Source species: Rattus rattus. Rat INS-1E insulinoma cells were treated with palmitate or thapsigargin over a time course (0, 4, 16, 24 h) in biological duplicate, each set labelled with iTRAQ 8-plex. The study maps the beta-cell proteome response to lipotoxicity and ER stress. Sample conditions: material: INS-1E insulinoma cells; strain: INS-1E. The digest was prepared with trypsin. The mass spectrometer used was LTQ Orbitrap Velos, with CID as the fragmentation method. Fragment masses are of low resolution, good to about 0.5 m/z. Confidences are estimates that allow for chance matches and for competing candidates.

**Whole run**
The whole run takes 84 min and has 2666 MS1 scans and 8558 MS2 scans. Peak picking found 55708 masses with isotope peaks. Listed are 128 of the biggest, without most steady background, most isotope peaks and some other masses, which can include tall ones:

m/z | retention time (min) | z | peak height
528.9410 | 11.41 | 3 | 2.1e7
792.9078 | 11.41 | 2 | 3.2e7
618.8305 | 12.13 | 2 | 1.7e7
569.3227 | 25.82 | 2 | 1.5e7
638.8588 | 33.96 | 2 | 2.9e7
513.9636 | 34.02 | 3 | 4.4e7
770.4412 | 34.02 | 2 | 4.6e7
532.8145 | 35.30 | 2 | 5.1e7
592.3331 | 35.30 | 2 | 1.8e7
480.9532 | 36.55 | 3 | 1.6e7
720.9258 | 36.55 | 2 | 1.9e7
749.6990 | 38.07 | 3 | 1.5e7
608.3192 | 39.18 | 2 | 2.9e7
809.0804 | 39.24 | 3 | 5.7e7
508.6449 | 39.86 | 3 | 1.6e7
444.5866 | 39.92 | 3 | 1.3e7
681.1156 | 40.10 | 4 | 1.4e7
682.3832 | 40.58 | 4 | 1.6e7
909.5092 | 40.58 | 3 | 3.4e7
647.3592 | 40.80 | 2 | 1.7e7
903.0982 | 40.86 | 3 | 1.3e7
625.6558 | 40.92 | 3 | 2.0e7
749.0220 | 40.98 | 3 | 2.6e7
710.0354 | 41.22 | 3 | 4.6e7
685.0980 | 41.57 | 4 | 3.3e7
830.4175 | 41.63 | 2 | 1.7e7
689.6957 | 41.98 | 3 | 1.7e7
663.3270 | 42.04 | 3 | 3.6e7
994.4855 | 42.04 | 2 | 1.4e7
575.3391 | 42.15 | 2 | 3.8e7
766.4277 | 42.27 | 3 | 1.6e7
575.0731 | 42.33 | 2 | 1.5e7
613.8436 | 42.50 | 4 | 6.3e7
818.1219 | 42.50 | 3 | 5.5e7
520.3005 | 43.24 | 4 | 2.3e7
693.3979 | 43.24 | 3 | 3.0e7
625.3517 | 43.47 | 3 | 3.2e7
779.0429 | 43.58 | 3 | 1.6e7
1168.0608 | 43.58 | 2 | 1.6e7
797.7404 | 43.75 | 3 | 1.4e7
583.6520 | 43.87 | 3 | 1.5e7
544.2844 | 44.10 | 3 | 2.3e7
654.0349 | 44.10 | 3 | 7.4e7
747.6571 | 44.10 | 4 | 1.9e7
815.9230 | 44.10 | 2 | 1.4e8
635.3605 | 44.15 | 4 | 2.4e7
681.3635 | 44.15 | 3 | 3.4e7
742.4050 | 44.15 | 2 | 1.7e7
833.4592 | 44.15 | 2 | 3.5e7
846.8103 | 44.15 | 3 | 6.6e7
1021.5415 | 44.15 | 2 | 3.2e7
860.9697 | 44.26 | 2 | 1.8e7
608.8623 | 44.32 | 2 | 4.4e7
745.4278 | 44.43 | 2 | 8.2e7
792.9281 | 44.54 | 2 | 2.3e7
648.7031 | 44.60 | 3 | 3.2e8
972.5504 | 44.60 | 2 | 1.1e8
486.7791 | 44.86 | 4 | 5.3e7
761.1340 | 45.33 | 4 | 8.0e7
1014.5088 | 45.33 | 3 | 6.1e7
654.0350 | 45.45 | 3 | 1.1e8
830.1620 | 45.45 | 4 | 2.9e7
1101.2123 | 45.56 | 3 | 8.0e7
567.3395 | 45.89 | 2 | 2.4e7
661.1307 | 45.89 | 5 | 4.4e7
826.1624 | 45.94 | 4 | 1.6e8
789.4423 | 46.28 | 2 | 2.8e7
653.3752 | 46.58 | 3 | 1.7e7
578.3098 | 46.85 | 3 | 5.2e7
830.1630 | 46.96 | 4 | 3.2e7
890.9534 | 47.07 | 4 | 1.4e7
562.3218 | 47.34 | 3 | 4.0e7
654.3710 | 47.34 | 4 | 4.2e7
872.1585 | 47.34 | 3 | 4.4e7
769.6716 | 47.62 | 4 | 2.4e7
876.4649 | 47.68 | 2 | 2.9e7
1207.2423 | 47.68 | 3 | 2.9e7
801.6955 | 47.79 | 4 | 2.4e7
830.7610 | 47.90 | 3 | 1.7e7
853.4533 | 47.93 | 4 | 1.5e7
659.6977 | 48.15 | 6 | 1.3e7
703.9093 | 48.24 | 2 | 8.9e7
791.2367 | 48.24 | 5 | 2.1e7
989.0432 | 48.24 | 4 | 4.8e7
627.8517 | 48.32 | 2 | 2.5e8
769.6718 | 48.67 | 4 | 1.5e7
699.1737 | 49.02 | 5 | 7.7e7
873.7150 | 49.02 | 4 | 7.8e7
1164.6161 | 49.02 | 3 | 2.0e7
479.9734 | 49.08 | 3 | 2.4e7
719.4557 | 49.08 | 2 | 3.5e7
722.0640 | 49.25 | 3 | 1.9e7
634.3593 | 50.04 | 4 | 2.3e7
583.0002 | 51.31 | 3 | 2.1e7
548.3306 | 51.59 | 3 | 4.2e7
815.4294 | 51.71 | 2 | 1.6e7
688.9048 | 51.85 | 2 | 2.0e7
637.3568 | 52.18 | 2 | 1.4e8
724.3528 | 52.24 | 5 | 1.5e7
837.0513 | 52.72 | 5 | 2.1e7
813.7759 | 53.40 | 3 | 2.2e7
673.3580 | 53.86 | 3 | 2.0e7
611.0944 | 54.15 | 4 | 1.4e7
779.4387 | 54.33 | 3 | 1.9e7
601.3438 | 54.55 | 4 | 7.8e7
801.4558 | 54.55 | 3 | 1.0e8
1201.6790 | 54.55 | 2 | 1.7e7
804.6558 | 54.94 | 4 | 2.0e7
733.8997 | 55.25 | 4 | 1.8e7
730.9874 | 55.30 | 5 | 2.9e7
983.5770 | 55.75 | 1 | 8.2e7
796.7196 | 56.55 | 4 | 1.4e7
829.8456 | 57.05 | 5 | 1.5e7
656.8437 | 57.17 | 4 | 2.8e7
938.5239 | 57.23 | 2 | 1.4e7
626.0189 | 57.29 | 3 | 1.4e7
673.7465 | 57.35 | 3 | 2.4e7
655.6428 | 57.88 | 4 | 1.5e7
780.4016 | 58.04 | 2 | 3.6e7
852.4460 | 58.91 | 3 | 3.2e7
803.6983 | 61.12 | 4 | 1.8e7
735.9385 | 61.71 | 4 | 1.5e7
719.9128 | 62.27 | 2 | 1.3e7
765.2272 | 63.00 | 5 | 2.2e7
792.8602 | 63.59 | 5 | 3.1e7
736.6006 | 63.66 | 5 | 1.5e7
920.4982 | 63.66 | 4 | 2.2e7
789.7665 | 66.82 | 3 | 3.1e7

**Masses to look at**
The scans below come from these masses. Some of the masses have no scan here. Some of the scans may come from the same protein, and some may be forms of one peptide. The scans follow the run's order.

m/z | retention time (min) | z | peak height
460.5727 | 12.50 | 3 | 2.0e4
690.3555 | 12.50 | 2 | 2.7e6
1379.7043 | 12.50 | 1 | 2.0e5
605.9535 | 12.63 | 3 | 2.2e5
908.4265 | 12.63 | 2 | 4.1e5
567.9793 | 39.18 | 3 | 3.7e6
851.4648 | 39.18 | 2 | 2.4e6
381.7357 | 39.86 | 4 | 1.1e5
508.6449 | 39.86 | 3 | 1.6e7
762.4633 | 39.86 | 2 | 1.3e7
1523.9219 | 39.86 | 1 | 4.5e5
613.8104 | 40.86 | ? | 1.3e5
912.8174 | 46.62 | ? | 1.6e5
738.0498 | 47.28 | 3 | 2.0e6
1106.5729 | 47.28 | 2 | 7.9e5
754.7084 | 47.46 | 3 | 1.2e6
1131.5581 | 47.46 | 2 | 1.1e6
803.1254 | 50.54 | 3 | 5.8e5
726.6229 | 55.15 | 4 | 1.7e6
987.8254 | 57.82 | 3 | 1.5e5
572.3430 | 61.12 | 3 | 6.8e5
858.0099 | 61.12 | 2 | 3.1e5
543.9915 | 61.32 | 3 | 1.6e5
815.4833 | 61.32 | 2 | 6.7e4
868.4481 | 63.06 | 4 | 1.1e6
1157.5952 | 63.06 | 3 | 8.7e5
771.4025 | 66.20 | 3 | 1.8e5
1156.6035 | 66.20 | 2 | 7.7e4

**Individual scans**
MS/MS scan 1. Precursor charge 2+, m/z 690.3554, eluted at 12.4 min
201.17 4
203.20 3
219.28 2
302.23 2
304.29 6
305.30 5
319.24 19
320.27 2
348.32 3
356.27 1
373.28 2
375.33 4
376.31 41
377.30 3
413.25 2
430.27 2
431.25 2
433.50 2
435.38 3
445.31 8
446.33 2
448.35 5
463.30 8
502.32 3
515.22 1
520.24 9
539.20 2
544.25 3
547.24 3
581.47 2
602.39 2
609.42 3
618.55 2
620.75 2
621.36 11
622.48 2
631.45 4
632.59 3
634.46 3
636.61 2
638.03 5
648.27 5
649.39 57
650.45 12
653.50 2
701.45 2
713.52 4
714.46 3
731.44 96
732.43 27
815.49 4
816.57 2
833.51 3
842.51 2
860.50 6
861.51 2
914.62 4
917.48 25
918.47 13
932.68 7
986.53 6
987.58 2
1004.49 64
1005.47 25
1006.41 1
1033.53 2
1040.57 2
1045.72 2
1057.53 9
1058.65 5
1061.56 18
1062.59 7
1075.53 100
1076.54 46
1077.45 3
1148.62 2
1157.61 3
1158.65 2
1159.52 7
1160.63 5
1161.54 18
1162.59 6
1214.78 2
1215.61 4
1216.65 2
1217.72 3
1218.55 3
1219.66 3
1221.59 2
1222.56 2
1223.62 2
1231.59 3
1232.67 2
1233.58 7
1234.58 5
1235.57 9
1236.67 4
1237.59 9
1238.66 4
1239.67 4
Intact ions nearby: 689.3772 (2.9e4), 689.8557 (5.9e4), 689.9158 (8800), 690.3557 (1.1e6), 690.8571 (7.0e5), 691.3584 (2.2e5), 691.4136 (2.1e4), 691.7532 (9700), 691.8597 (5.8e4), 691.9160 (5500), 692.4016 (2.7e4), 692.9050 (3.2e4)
Best candidate: (itraq8)-ASGEPSVESGR (confidence 0.99)
Protein: Dihydropyrimidinase-related protein 2 (Dpysl2, A0A8I6ANE0, Rattus norvegicus)
Assignments:
731.44  y7
1004.49  y10
649.39  b4
376.31  b1
732.43  y7+i
917.48  y9
1005.47  y10+i
319.24  y3
1061.56  b8
918.47  y9+i
650.45  b4+i
621.36  a4
520.24  b3
445.31  b2-H2O
463.30  b2
1062.59  b8+i
932.68  b7
860.50  y8
986.53  y10-H2O
448.35  y4
631.45  b4-H2O
914.62  b7-H2O
815.49  b6-H2O
348.32  a1
435.38  a2
377.30  b1+i
833.51  b6
502.32  b3-H2O
634.46  y6
547.24  y5
842.51  y8-H2O
987.58  y10-H2O+i
861.51  y8+i
1148.62  b9
816.57  b6-H2O+i
446.33  b2-H2O+i

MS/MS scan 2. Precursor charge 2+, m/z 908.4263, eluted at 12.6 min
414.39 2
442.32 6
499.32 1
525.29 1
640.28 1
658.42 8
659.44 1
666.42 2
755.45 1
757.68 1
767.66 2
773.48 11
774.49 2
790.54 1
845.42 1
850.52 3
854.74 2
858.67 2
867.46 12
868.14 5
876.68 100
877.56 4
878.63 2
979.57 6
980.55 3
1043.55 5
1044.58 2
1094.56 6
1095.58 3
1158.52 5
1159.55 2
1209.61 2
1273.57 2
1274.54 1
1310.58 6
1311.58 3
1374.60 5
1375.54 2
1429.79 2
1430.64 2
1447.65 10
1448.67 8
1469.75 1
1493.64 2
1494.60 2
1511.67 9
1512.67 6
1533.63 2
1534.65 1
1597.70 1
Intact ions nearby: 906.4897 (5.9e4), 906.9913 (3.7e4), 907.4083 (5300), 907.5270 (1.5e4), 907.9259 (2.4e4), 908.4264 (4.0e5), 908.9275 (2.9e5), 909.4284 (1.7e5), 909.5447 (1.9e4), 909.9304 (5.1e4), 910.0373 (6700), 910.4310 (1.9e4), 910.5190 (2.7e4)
Best candidate: (itraq8)-HTDDEM(ox)TGYVATR (confidence 0.90)
Protein: Mitogen-activated protein kinase 14 (Mapk14, P70618, Rattus norvegicus)
Assignments:
773.48  b4
658.42  b3
442.32  b1
1043.55  y9
1158.52  y10
1374.60  y12
1375.54  y12+i
1044.58  y9+i
774.49  b4+i
1159.55  y10+i
659.44  b3+i
755.45  b4-H2O
1469.75  b10

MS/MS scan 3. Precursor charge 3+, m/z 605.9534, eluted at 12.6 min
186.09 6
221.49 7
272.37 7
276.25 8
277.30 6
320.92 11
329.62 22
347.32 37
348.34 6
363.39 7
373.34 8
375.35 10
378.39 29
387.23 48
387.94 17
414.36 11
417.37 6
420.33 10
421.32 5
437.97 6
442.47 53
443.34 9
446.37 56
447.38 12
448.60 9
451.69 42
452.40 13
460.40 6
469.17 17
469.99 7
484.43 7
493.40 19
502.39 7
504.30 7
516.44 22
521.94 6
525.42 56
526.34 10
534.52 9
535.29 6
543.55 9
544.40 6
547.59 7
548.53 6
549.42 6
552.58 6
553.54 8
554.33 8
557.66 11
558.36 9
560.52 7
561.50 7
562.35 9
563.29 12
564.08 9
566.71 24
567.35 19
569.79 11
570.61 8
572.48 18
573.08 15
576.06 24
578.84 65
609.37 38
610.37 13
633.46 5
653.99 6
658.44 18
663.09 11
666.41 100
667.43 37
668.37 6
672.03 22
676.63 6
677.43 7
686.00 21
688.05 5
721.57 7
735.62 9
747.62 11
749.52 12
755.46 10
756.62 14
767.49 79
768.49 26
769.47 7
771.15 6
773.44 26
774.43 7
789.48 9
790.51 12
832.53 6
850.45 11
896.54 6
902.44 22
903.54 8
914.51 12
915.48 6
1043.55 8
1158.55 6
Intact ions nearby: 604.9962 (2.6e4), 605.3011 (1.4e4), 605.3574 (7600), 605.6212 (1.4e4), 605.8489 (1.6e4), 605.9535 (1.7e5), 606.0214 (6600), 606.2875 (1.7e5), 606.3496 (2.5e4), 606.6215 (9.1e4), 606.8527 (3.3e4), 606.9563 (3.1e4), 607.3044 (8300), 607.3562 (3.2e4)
Same neutral mass as scan 2, at another charge and at about the same time. The peaks in common include scan 2's b1, b3, b4, y9 and y10.
Best candidate: (itraq8)-HTDDEM(ox)TGYVATR (confidence 0.99)
Protein: Mitogen-activated protein kinase 14 (Mapk14, P70618, Rattus norvegicus)
Assignments:
666.41  y6
767.49  y7
525.42  b6^2 or b2-H2O
446.37  y4
442.47  b1
387.23  b4^2
451.69  b5^2
609.37  y5
347.32  y3
667.43  y6+i
773.44  b4
768.49  y7+i
576.06  b7^2
902.44  b5
516.44  b6-H2O^2
686.00  b9^2
658.44  b3
610.37  y5+i
447.38  y4+i
914.51  y8
414.36  a1
755.46  b4-H2O
735.62  b10^2
443.34  b1+i
903.54  b5+i
1043.55  y9
276.25  y2
272.37  b2^2
774.43  b4+i
771.15  b11^2
1158.55  y10
915.48  y8+i
896.54  y8-H2O
688.05  y12^2

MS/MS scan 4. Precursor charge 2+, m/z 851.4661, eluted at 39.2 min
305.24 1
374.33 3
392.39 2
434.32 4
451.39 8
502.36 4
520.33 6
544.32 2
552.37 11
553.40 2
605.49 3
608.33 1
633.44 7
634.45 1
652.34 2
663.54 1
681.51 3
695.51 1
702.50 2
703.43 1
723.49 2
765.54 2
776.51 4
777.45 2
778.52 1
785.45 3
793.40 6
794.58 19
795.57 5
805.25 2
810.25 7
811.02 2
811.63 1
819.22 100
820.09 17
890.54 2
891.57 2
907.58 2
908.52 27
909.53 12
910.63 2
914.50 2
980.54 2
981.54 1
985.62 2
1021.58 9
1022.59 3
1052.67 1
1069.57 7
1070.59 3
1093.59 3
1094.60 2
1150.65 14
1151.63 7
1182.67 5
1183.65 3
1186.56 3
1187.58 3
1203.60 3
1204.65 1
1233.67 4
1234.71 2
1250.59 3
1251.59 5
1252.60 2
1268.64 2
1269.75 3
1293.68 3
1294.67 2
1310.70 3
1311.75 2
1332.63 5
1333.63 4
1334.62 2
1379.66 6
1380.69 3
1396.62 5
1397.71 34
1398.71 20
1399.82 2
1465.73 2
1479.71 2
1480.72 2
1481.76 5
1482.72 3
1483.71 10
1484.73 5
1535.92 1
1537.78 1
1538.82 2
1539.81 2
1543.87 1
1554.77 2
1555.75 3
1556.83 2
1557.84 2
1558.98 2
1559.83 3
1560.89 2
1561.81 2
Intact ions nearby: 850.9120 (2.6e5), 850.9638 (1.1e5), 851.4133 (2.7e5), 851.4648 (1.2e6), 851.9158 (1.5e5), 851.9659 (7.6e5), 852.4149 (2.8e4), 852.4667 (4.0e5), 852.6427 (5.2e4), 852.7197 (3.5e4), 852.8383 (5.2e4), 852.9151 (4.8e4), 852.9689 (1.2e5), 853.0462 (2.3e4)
Best candidate: (itraq8)-SQLC(cam)DLETK(itraq8) (confidence 0.99)
Protein: DNA (cytosine-5)-methyltransferase 1 (Dnmt1, Q9Z330, Rattus norvegicus)
Assignments:
908.52  b5
794.58  y4
1150.65  b7
909.53  y5
552.37  y2
1021.58  b6
451.39  y1
633.44  b3
1151.63  b7+i
1069.57  y6
520.33  b2
793.40  b4
795.57  y4+i
1182.67  y7
1251.59  b8
434.32  y1-NH3
502.36  b2-H2O
1233.67  b8-H2O
1070.59  y6+i
681.51  y3
1310.70  y8
1022.59  b6+i
1293.68  y8-NH3
1183.65  y7+i
605.49  a3
890.54  b5-H2O
553.40  y2+i
1252.60  b8+i
910.63  y5+i
1294.67  y8-NH3+i
1311.75  y8+i
634.45  b3+i

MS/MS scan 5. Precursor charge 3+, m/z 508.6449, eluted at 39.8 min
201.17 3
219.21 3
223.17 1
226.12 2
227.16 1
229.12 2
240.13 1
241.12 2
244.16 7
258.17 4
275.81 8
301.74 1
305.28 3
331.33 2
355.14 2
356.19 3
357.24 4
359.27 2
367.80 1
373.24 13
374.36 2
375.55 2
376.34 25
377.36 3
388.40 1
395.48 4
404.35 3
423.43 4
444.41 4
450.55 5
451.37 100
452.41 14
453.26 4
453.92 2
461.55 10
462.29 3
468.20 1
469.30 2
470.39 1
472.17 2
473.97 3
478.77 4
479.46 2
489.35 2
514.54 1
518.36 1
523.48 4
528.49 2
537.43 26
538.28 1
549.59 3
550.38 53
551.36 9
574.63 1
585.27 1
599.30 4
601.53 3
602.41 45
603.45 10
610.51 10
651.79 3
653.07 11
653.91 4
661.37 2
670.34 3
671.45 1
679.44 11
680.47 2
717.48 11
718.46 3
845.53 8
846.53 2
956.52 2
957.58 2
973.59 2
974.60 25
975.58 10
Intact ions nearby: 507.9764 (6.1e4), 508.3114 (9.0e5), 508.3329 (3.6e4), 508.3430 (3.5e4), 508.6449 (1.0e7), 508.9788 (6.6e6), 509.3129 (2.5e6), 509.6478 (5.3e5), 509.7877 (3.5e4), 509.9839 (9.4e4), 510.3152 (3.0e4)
Best candidate: (itraq8)-ALIDQEVK(itraq8) (confidence 0.99)
Protein: Acyl-protein thioesterase 1 (Lypla1, P70470, Rattus norvegicus)
Assignments:
451.37  y1
550.38  y2
602.41  b3
537.43  b7^2
376.34  b1
974.60  b6
452.41  y1+i
717.48  b4
679.44  y3
461.55  y5^2 or a2
603.45  b3+i
975.58  b6+i
551.36  y2+i
275.81  y2^2
845.53  b5
478.77  b6-H2O^2
423.43  b5^2
404.35  y4^2
718.46  b4+i
377.36  b1+i
680.47  y3+i
846.53  b5+i
489.35  b2

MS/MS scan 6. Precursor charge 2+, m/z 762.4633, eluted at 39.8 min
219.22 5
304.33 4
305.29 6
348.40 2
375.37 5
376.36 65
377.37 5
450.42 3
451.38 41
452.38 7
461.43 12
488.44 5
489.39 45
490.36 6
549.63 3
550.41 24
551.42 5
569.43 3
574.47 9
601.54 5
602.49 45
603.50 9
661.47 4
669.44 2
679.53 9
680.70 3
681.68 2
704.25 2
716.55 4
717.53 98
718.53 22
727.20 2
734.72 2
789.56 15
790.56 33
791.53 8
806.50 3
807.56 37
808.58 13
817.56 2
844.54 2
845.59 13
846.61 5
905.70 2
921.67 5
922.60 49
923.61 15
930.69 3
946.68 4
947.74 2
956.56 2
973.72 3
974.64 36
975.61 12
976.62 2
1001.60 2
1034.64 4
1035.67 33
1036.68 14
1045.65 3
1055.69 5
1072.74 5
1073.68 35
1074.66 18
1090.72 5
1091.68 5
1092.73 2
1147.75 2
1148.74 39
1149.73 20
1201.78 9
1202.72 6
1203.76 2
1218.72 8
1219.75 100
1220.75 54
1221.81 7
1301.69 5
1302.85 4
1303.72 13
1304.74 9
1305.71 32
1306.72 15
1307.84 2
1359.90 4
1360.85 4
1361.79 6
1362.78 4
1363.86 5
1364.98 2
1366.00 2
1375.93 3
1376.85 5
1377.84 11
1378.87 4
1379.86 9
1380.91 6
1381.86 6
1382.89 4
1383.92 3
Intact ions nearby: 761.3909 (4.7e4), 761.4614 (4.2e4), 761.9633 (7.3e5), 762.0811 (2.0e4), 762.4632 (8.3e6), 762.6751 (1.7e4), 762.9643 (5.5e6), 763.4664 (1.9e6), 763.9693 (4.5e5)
The same neutral mass as scan 5, at another charge and at about the same time. Recurring here: scan 5's b2, b3, b4, b5, b6, y1, y2 and y3.
Best candidate: (itraq8)-ALIDQEVK(itraq8) (confidence 0.99)
Protein: Acyl-protein thioesterase 1 (Lypla1, P70470, Rattus norvegicus)
Assignments:
717.53  b4
376.36  b1
922.60  y5
489.39  b2
602.49  b3
451.38  y1
1148.74  y7
807.56  y4
974.64  b6
1073.68  b7
790.56  y4-NH3
1035.67  y6
550.41  y2
718.53  b4+i
1149.73  y7+i
1074.66  b7+i
789.56  y4-H2O
923.61  y5+i
1036.68  y6+i
845.59  b5
808.58  y4+i
975.61  b6+i
461.43  a2
603.50  b3+i
679.53  y3
574.47  a3
791.53  y4-NH3+i
452.38  y1+i
490.36  b2+i
377.37  b1+i
1055.69  b7-H2O
846.61  b5+i
551.42  y2+i
661.47  y3-H2O
1045.65  a7
680.70  y3+i
817.56  a5
348.40  a1
956.56  b6-H2O

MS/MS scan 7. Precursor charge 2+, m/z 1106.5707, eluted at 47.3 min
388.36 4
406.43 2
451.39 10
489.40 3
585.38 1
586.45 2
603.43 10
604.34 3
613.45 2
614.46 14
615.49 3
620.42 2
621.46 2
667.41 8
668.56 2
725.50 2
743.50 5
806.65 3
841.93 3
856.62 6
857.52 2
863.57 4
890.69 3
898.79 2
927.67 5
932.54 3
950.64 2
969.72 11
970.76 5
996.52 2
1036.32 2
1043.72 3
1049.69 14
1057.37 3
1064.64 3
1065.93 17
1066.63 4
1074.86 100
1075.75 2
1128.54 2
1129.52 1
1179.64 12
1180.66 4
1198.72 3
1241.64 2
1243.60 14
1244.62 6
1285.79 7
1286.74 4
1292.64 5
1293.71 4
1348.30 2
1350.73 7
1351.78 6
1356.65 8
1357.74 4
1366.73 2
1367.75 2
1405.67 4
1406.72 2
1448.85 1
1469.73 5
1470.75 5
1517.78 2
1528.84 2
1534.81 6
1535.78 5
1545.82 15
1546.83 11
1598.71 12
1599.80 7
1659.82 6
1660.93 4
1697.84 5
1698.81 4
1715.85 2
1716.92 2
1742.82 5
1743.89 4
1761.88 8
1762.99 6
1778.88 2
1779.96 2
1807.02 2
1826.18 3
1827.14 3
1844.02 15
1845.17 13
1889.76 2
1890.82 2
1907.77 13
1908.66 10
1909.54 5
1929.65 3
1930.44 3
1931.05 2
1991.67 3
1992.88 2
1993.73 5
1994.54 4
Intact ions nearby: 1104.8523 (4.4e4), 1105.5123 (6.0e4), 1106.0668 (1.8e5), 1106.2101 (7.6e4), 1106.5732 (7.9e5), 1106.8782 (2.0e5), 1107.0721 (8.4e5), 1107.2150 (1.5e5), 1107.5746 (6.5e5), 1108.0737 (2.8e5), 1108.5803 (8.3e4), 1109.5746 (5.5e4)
Best candidate: (itraq8)-TM(ox)NPYSNDILEYK(itraq8) (confidence 0.99)
Protein: Centrosomal protein of 41 kDa (Cep41, Q4KM37, Rattus norvegicus)
Assignments:
1545.82  y10
614.46  y2
1243.60  b8
1598.71  b11
969.72  y5
1546.83  y10+i
451.39  y1
1761.88  b12
667.41  b3
1356.65  b9
1599.80  b11+i
1285.79  y8
856.62  y4
1244.62  b8+i
1659.82  y11
1762.99  b12+i
1469.73  b10
743.50  y3
927.67  b5
970.76  y5+i
1470.75  b10+i
1357.74  b9+i
1660.93  y11+i
1286.74  y8+i
1066.63  y6-H2O
1198.72  y7
615.49  y2+i
1807.02  y12
406.43  b1
996.52  b6-H2O
857.52  y4+i
668.56  b3+i

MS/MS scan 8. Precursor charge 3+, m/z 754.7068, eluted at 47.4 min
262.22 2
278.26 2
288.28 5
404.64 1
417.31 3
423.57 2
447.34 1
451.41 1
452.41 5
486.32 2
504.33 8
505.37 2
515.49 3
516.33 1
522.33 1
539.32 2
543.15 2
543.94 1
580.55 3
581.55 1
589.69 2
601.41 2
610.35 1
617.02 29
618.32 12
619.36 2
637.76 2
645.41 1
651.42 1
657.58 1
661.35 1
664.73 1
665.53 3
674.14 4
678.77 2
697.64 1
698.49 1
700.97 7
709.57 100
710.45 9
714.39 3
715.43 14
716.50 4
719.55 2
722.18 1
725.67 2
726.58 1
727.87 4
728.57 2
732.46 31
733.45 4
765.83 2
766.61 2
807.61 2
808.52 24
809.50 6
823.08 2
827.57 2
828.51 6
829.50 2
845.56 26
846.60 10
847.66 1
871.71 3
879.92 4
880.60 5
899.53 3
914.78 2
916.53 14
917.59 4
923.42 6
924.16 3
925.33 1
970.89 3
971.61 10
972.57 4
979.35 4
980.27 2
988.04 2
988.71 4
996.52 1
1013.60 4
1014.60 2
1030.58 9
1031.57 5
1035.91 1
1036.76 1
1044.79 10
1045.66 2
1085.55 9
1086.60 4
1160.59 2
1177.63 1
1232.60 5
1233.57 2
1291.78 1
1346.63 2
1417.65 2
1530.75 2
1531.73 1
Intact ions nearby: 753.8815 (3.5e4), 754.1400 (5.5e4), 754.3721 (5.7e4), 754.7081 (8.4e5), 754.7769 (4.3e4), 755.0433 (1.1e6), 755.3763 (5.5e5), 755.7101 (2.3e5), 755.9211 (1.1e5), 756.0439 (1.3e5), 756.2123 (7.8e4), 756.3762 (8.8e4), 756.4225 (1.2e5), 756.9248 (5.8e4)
Best candidate: (itraq8)-M(ox)QEVYNFNAINNSEIR (confidence 0.99)
Protein: Leukotriene A-4 hydrolase (Lta4h, P30349, Rattus norvegicus)
Assignments:
709.57  b9^2
732.46  y6
617.02  b7^2
845.56  y7
808.52  b4
715.43  y6-NH3
916.53  y8
618.32  y5
846.60  y7+i
1044.79  b15^2
971.61  b5
1030.58  y9
1085.55  b6
504.33  y4
828.51  y7-NH3
809.50  b4+i
923.42  b13^2
288.28  y2
1232.60  b7
1031.57  y9+i
452.41  b1
716.50  y6-NH3+i
972.57  b5+i
674.14  b8^2
1013.60  y9-NH3
1086.60  b6+i
733.45  y6+i
917.59  y8+i
727.87  y12^2
879.92  b12^2
714.39  y6-H2O
417.31  y3
899.53  y8-NH3
1233.57  b7+i
619.36  y5+i
1417.65  b9
1014.60  y9-NH3+i
1530.75  b10
505.37  y4+i
829.50  y7-NH3+i
1531.73  b10+i

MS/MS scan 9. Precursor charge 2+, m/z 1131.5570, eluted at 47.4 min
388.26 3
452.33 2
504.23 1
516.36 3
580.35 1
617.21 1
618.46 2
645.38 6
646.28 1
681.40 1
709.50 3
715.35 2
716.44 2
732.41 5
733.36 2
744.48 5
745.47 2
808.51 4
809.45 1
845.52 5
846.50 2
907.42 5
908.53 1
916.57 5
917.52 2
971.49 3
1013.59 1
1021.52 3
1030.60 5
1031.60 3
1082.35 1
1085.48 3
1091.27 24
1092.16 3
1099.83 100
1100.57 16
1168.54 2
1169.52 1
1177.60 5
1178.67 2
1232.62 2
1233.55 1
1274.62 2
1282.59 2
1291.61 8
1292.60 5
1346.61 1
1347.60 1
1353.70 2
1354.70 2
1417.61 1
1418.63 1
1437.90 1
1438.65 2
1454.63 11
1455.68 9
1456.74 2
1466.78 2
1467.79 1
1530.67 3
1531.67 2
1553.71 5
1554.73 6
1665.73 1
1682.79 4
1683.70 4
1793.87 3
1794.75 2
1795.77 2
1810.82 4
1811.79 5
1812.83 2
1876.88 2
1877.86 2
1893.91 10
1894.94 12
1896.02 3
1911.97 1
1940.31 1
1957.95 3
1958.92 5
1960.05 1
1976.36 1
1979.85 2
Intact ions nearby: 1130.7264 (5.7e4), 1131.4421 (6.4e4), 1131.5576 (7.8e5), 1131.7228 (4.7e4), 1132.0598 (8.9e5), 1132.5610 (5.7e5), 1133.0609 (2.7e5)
The same neutral mass as scan 8, at another charge and at about the same time. Shared peaks include that scan's b5, b6, b7, b10, y6, y7, y8 and y9.
Best candidate: (itraq8)-M(ox)QEVYNFNAINNSEIR (confidence 0.99)
Protein: Leukotriene A-4 hydrolase (Lta4h, P30349, Rattus norvegicus)
Assignments:
1454.63  y12
1455.68  y12+i
1291.61  y11
1554.73  y13+i
732.41  y6
1553.71  y13
1030.60  y9
1292.60  y11+i
1811.79  y15+i
1177.60  y10
845.52  y7
916.57  y8
808.51  b4
1810.82  y15
1682.79  y14
1683.70  y14+i
1085.48  b6
971.49  b5
1793.87  y15-NH3
1957.95  b14-NH3
709.50  b3
1031.60  y9+i
1530.67  b10
1178.67  y10+i
1232.62  b7
733.36  y6+i
1794.75  y15-NH3+i
1531.67  b10+i
917.52  y8+i
846.50  y7+i
1233.55  b7+i
809.45  b4+i

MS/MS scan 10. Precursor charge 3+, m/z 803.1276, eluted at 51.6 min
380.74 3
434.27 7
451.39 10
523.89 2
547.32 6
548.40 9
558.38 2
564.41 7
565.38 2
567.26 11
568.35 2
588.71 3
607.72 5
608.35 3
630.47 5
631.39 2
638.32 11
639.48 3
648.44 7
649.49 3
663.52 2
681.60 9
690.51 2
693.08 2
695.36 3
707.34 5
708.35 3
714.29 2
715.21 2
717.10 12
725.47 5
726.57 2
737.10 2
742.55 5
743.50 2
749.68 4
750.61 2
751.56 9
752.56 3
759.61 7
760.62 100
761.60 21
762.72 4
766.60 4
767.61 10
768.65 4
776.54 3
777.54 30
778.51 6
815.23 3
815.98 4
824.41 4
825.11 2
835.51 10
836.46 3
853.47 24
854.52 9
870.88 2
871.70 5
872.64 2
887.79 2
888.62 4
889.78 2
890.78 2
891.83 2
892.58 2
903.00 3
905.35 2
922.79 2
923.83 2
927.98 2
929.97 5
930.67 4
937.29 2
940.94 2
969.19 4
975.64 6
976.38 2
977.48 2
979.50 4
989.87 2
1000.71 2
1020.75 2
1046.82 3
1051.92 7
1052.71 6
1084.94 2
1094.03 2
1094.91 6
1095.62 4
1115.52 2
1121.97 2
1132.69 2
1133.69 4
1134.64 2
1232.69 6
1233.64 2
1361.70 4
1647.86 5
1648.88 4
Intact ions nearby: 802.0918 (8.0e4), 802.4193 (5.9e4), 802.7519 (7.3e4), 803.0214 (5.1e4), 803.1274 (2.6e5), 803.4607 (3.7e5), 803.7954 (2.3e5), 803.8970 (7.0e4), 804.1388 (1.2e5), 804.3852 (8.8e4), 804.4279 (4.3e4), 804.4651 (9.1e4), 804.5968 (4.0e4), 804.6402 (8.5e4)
Best candidate: (itraq8)-EITFPPGSVEASQPVLK(itraq8) (confidence 0.99)
Protein: AT-rich interaction domain 1B (Arid1b, A0ABK0M6J6, Rattus norvegicus)
Assignments:
760.62  y4 or b12^2
777.54  b4-H2O
717.10  b11^2
638.32  y9^2
567.26  b8^2
451.39  y1
681.60  y10^2 or b10^2
751.56  b12-H2O^2
648.44  b3
564.41  y2
975.64  y6
547.32  b2
778.51  b4-H2O+i
1232.69  b9
1647.86  b13
630.47  b3-H2O
742.55  y4-H2O
1648.88  b13+i
824.41  b13^2
1133.69  b8
888.62  y5
380.74  y4^2
649.49  b3+i
892.58  b5
663.52  y3
631.39  b3-H2O+i
1134.64  b8+i
558.38  b8-H2O^2
889.78  y5+i
565.38  y2+i
1233.64  b9+i
743.50  y4-H2O+i

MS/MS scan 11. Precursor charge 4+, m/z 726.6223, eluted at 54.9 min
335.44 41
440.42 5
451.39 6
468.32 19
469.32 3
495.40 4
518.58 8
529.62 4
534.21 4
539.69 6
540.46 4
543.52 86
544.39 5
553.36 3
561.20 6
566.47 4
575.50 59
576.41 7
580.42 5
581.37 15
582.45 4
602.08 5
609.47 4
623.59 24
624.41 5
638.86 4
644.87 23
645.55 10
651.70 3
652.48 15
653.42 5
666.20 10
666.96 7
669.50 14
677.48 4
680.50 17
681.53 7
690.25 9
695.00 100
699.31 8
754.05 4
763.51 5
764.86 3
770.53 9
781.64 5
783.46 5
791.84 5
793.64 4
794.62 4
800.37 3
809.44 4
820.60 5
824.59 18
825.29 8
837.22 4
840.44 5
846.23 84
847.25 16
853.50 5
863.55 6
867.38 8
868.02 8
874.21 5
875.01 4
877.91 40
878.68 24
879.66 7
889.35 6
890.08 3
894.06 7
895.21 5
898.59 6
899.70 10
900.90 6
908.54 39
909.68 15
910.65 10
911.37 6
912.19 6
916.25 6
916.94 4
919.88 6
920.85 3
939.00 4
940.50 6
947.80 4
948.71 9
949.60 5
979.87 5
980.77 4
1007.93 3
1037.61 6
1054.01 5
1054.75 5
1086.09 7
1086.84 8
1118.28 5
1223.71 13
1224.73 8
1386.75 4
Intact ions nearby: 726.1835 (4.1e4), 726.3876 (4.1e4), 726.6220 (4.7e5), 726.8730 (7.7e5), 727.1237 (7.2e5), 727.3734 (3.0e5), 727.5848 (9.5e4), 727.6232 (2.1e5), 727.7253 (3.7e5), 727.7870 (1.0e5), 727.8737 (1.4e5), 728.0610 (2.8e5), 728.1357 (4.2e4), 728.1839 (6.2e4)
Best candidate: (itraq8)-YLVLDEADRM(ox)LDM(ox)GFEPQIRR (confidence 0.99)
Protein: a variant or close relative of RNA helicase (Ddx17, A6HSS3, Rattus norvegicus)
Assignments:
575.50  y9^2
335.44  y5^2
877.91  b12^2
908.54  b5
468.32  b1
680.50  b3
581.37  b2
652.48  a3 or y5-NH3
909.68  b5+i
669.50  y5
1223.71  b8
666.20  y16^3
1224.73  b8+i
681.53  b3+i
1037.61  b6
898.59  y14^2
440.42  a1
820.60  b11^2
793.64  b4
582.45  b2+i
469.32  b1+i

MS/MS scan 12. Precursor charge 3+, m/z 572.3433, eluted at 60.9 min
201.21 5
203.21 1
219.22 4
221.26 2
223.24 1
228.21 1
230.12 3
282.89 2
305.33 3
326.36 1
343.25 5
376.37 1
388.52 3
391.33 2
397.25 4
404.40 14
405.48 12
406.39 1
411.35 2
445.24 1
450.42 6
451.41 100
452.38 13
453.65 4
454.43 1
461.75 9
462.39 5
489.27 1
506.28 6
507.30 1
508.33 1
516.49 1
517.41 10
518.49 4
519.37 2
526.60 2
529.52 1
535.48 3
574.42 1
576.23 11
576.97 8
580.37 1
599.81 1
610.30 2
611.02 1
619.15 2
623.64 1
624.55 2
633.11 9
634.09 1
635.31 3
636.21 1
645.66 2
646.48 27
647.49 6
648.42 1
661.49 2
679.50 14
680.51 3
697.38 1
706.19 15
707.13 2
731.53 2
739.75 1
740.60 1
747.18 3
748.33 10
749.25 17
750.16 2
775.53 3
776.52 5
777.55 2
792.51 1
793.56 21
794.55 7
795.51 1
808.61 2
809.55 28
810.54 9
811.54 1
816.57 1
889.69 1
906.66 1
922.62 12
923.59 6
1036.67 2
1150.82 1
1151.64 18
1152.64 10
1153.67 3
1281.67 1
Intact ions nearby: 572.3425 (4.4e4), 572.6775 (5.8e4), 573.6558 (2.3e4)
Best candidate: (itraq8)-VLEYLNDLK(itraq8) (confidence 0.99)
Protein: Multiple inositol polyphosphate phosphatase 1 (Minpp1, O35217, Rattus norvegicus)
Assignments:
451.41  y1
809.55  b4
646.48  b3
793.56  y4
1151.64  b7
404.40  b1
679.50  y3
452.38  y1+i
922.62  b5
576.23  b7^2
1152.64  b7+i
517.41  b2
810.54  b4+i
461.75  b5^2
633.11  b8^2
794.55  y4+i
923.59  b5+i
776.52  y4-NH3
397.25  y4^2
518.49  b2+i
680.51  y3+i
535.48  y6^2
775.53  y4-H2O
282.89  y2^2
777.55  y4-NH3+i

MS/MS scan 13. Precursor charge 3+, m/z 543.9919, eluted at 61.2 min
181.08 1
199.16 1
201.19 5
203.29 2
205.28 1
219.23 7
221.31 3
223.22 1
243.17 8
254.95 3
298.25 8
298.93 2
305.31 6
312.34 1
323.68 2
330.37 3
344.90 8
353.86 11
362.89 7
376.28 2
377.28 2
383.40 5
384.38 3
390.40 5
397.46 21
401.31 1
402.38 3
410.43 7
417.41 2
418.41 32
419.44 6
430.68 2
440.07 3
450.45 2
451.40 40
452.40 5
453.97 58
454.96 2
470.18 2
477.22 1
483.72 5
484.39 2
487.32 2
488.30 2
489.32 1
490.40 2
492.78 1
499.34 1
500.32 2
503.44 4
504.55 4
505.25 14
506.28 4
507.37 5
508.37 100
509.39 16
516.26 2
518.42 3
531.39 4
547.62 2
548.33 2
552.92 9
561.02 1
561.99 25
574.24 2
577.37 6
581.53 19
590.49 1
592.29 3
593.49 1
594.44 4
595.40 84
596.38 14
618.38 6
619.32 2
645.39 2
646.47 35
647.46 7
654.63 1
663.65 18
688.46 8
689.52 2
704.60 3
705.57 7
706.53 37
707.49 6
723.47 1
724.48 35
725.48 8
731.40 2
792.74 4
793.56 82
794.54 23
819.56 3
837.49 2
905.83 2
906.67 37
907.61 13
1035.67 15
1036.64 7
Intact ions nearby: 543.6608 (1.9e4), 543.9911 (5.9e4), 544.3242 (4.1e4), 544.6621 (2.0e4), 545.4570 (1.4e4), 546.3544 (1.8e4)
Best candidate: (itraq8)-LIDFLESGK(itraq8) (confidence 0.99)
Protein: RNA helicase (Ddx17, A6HSS3, Rattus norvegicus)
Assignments:
508.37  y2
595.40  y3
793.56  b4
453.97  b5^2
451.40  y1
906.67  b5
646.47  b3
724.48  y4
418.41  b1
561.99  b7^2
794.54  b4+i
397.46  b4^2
581.53  b8-H2O^2
509.39  y2+i
1035.67  b6
596.38  y3+i
907.61  b5+i
353.86  y4-H2O^2
552.92  b7-H2O^2
725.48  y4+i
1036.64  b6+i
647.46  b3+i
362.89  y4^2
390.40  a1
452.40  y1+i
531.39  b2
503.44  a2
819.56  y5-H2O
518.42  b6^2
837.49  y5

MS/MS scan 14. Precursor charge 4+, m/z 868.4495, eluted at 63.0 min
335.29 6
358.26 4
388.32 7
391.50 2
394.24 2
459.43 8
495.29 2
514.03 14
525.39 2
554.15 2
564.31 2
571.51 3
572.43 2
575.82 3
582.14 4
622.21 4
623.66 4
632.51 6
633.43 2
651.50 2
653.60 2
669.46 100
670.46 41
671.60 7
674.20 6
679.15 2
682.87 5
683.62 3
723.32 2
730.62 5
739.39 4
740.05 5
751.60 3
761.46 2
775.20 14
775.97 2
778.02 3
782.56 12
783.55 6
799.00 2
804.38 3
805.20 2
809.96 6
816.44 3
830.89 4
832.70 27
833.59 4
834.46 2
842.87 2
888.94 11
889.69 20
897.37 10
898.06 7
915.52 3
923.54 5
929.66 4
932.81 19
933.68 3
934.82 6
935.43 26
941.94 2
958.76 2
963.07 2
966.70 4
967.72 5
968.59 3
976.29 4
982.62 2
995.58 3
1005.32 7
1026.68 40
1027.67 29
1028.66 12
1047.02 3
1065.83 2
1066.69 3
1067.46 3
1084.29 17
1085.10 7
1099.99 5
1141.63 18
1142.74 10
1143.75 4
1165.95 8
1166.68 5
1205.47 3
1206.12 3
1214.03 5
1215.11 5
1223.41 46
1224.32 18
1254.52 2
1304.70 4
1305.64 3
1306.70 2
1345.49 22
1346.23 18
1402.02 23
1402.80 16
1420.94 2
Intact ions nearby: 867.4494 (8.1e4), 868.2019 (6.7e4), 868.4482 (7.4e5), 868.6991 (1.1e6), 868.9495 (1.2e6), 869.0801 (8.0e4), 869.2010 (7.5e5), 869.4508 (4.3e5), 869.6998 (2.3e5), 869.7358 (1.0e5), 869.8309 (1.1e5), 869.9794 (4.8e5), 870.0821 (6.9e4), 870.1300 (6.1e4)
Best candidate: (itraq8)-TQQSHYTLTLADLSSTDYDPFLPLANVR (confidence 0.99)
Protein: Ral GTPase-activating protein subunit alpha-2 (Ralgapa2, P86411, Rattus norvegicus)
Assignments:
669.46  y6
1223.41  b19^2
670.46  y6+i
1026.68  y9
1027.67  y9+i
832.70  b12^2
1402.02  b22^2
1345.49  b21^2
932.81  b14^2
1141.63  y10
1084.29  b17^2
775.20  b11^2
514.03  y9^2
782.56  y7
888.94  b13^2
1142.74  y10+i
459.43  y4
388.32  y3
783.55  y7+i
929.66  y8
1304.70  y11
1305.64  y11+i
651.50  y6-H2O

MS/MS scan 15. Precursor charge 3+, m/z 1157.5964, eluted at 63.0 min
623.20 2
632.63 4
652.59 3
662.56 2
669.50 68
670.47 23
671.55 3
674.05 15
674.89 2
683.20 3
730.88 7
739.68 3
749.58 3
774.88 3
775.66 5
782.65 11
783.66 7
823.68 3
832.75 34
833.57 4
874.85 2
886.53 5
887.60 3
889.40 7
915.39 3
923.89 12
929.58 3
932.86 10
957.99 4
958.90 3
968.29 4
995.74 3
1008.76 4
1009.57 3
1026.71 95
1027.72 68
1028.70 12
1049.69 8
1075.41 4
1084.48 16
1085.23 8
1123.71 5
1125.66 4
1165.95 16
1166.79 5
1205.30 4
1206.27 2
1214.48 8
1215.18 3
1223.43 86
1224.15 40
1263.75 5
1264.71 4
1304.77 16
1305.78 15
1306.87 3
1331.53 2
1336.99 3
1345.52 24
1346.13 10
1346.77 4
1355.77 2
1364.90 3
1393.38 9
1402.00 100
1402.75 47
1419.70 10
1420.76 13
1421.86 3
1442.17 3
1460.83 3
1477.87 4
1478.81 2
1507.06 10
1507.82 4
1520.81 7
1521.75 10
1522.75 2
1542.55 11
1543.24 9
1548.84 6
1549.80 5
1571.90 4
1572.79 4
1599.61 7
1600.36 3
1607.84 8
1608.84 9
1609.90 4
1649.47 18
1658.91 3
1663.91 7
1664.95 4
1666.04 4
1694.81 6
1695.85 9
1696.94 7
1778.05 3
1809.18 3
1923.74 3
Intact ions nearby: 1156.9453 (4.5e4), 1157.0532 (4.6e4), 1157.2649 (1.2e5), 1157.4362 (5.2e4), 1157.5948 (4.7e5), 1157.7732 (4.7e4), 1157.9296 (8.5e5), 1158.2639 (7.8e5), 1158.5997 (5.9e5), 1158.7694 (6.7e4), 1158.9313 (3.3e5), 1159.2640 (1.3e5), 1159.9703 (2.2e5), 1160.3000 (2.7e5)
Same neutral mass as scan 14, at another charge and at about the same time. The peaks in common include scan 14's b19^2, b21^2, b22^2, y6, y7, y8, y9 and y11.
Best candidate: (itraq8)-TQQSHYTLTLADLSSTDYDPFLPLANVR (confidence 0.99)
Protein: Ral GTPase-activating protein subunit alpha-2 (Ralgapa2, P86411, Rattus norvegicus)
Assignments:
1402.00  b22^2
1026.71  y9
1223.43  b19^2
669.50  y6
1027.72  y9+i
832.75  b12^2
1345.52  b21^2
670.47  y6+i
1304.77  y11
1084.48  b17^2
1165.95  b18^2
1305.78  y11+i
674.05  b9-H2O^2
923.89  b14-H2O^2 or b14-NH3^2
1542.55  b25^2
782.65  y7
1419.70  y12
932.86  b14^2
1507.06  b24^2
1608.84  y14+i
1214.48  b19-H2O^2 or b19-NH3^2
1049.69  b6
1607.84  y14
1520.81  y13
1663.91  b12
783.66  y7+i
1548.84  b11
886.53  b5
1263.75  b8
1123.71  y10-H2O
1549.80  b11+i
1664.95  b12+i
1264.71  b8+i
1477.87  b10
749.58  b4
929.58  y8
887.60  b5+i
1364.90  b9
662.56  b3
1478.81  b10+i

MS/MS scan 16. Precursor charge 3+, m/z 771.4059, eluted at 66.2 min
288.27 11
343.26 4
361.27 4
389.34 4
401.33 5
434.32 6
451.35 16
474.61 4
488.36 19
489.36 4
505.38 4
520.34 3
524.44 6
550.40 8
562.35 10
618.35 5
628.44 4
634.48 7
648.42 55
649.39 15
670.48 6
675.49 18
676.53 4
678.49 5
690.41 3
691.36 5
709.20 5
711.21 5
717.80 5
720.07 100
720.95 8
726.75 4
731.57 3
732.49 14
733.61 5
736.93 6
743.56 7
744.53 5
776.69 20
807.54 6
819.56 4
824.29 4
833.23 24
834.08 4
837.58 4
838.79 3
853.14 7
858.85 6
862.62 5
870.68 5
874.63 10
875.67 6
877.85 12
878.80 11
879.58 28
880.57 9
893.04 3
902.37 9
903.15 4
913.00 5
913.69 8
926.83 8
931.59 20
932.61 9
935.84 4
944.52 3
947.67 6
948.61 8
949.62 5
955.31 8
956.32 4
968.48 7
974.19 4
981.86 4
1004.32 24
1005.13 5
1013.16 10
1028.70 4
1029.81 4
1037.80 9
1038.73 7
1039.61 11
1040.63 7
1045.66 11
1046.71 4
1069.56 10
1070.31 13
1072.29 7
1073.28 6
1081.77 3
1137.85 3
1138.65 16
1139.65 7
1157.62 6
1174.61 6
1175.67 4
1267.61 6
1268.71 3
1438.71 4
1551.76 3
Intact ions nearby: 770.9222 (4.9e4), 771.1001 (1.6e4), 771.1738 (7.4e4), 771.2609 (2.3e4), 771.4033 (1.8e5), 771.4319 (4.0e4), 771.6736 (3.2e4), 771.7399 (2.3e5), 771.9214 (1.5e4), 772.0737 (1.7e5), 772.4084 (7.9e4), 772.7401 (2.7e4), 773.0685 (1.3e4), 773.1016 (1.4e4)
Best candidate: (itraq8)-EQLGFC(cam)VENGIIC(cam)SLLR (confidence 0.99)
Protein: Amyloid-beta A4 precursor protein-binding family A member 3 (Apba3, O70248, Rattus norvegicus)
Assignments:
720.07  b10^2
648.42  y5
879.58  b5
833.23  b12^2
1004.32  b15-H2O^2
776.69  b11^2
931.59  y8
488.36  y4
675.49  b3
1138.65  b7
649.39  y5+i
732.49  b4
1039.61  b6
288.27  y2
1045.66  y9
874.63  y7
1013.16  b15^2
562.35  b2
1069.56  b16^2
880.57  b5+i
932.61  y8+i
743.56  y6-H2O
1139.65  b7+i
634.48  b8^2
1040.63  b6+i
1267.61  b8
1174.61  y10
434.32  b1
875.67  y7+i
401.33  y3
733.61  b4+i
913.00  b13^2
691.36  b9^2
676.53  b3+i
489.36  y4+i
1438.71  b10
1046.71  y9+i
1175.67  y10+i
819.56  y14^2
1268.71  b8+i
1551.76  b11

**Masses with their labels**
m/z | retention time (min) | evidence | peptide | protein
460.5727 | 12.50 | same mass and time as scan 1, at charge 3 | (itraq8)-ASGEPSVESGR | Dpysl2
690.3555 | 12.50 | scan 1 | (itraq8)-ASGEPSVESGR | Dpysl2
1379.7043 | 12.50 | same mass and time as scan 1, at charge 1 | (itraq8)-ASGEPSVESGR | Dpysl2
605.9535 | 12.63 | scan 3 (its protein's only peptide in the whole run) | (itraq8)-HTDDEM(ox)TGYVATR | Mapk14 (rests on one peptide)
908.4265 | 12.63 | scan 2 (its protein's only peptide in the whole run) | (itraq8)-HTDDEM(ox)TGYVATR | Mapk14 (rests on one peptide)
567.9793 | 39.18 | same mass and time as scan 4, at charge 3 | (itraq8)-SQLC(cam)DLETK(itraq8) | Dnmt1
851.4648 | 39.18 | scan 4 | (itraq8)-SQLC(cam)DLETK(itraq8) | Dnmt1
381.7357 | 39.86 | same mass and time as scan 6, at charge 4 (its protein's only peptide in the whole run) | (itraq8)-ALIDQEVK(itraq8) | Lypla1 (rests on one peptide)
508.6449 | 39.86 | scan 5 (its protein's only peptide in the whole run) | (itraq8)-ALIDQEVK(itraq8) | Lypla1 (rests on one peptide)
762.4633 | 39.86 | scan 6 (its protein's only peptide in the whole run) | (itraq8)-ALIDQEVK(itraq8) | Lypla1 (rests on one peptide)
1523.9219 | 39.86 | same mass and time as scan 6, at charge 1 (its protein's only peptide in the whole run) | (itraq8)-ALIDQEVK(itraq8) | Lypla1 (rests on one peptide)
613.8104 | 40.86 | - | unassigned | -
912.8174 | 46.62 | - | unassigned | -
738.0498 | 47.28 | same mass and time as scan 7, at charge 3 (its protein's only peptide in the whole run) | (itraq8)-TM(ox)NPYSNDILEYK(itraq8) | Cep41 (rests on one peptide)
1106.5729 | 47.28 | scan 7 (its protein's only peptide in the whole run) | (itraq8)-TM(ox)NPYSNDILEYK(itraq8) | Cep41 (rests on one peptide)
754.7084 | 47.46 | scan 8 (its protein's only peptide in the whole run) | (itraq8)-M(ox)QEVYNFNAINNSEIR | Lta4h (rests on one peptide)
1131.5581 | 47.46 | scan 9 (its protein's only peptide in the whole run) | (itraq8)-M(ox)QEVYNFNAINNSEIR | Lta4h (rests on one peptide)
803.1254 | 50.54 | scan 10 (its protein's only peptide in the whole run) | (itraq8)-EITFPPGSVEASQPVLK(itraq8) | Arid1b (rests on one peptide)
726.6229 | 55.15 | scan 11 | (itraq8)-YLVLDEADRM(ox)LDM(ox)GFEPQIRR | a variant or close relative of Ddx17
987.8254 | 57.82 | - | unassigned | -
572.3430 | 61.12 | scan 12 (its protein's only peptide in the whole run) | (itraq8)-VLEYLNDLK(itraq8) | Minpp1 (rests on one peptide)
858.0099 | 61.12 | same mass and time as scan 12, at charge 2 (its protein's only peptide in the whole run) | (itraq8)-VLEYLNDLK(itraq8) | Minpp1 (rests on one peptide)
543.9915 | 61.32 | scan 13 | (itraq8)-LIDFLESGK(itraq8) | Ddx17
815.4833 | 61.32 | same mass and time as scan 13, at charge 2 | (itraq8)-LIDFLESGK(itraq8) | Ddx17
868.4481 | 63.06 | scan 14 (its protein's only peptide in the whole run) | (itraq8)-TQQSHYTLTLADLSSTDYDPFLPLANVR | Ralgapa2 (rests on one peptide)
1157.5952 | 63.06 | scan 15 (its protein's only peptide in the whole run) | (itraq8)-TQQSHYTLTLADLSSTDYDPFLPLANVR | Ralgapa2 (rests on one peptide)
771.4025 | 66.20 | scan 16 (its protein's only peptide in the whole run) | (itraq8)-EQLGFC(cam)VENGIIC(cam)SLLR | Apba3 (rests on one peptide)
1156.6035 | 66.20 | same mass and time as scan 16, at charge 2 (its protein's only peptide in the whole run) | (itraq8)-EQLGFC(cam)VENGIIC(cam)SLLR | Apba3 (rests on one peptide)

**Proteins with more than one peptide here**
- Scans 11 and 13: 2 peptides of RNA helicase (Ddx17, A6HSS3, Rattus norvegicus) or of its close relatives.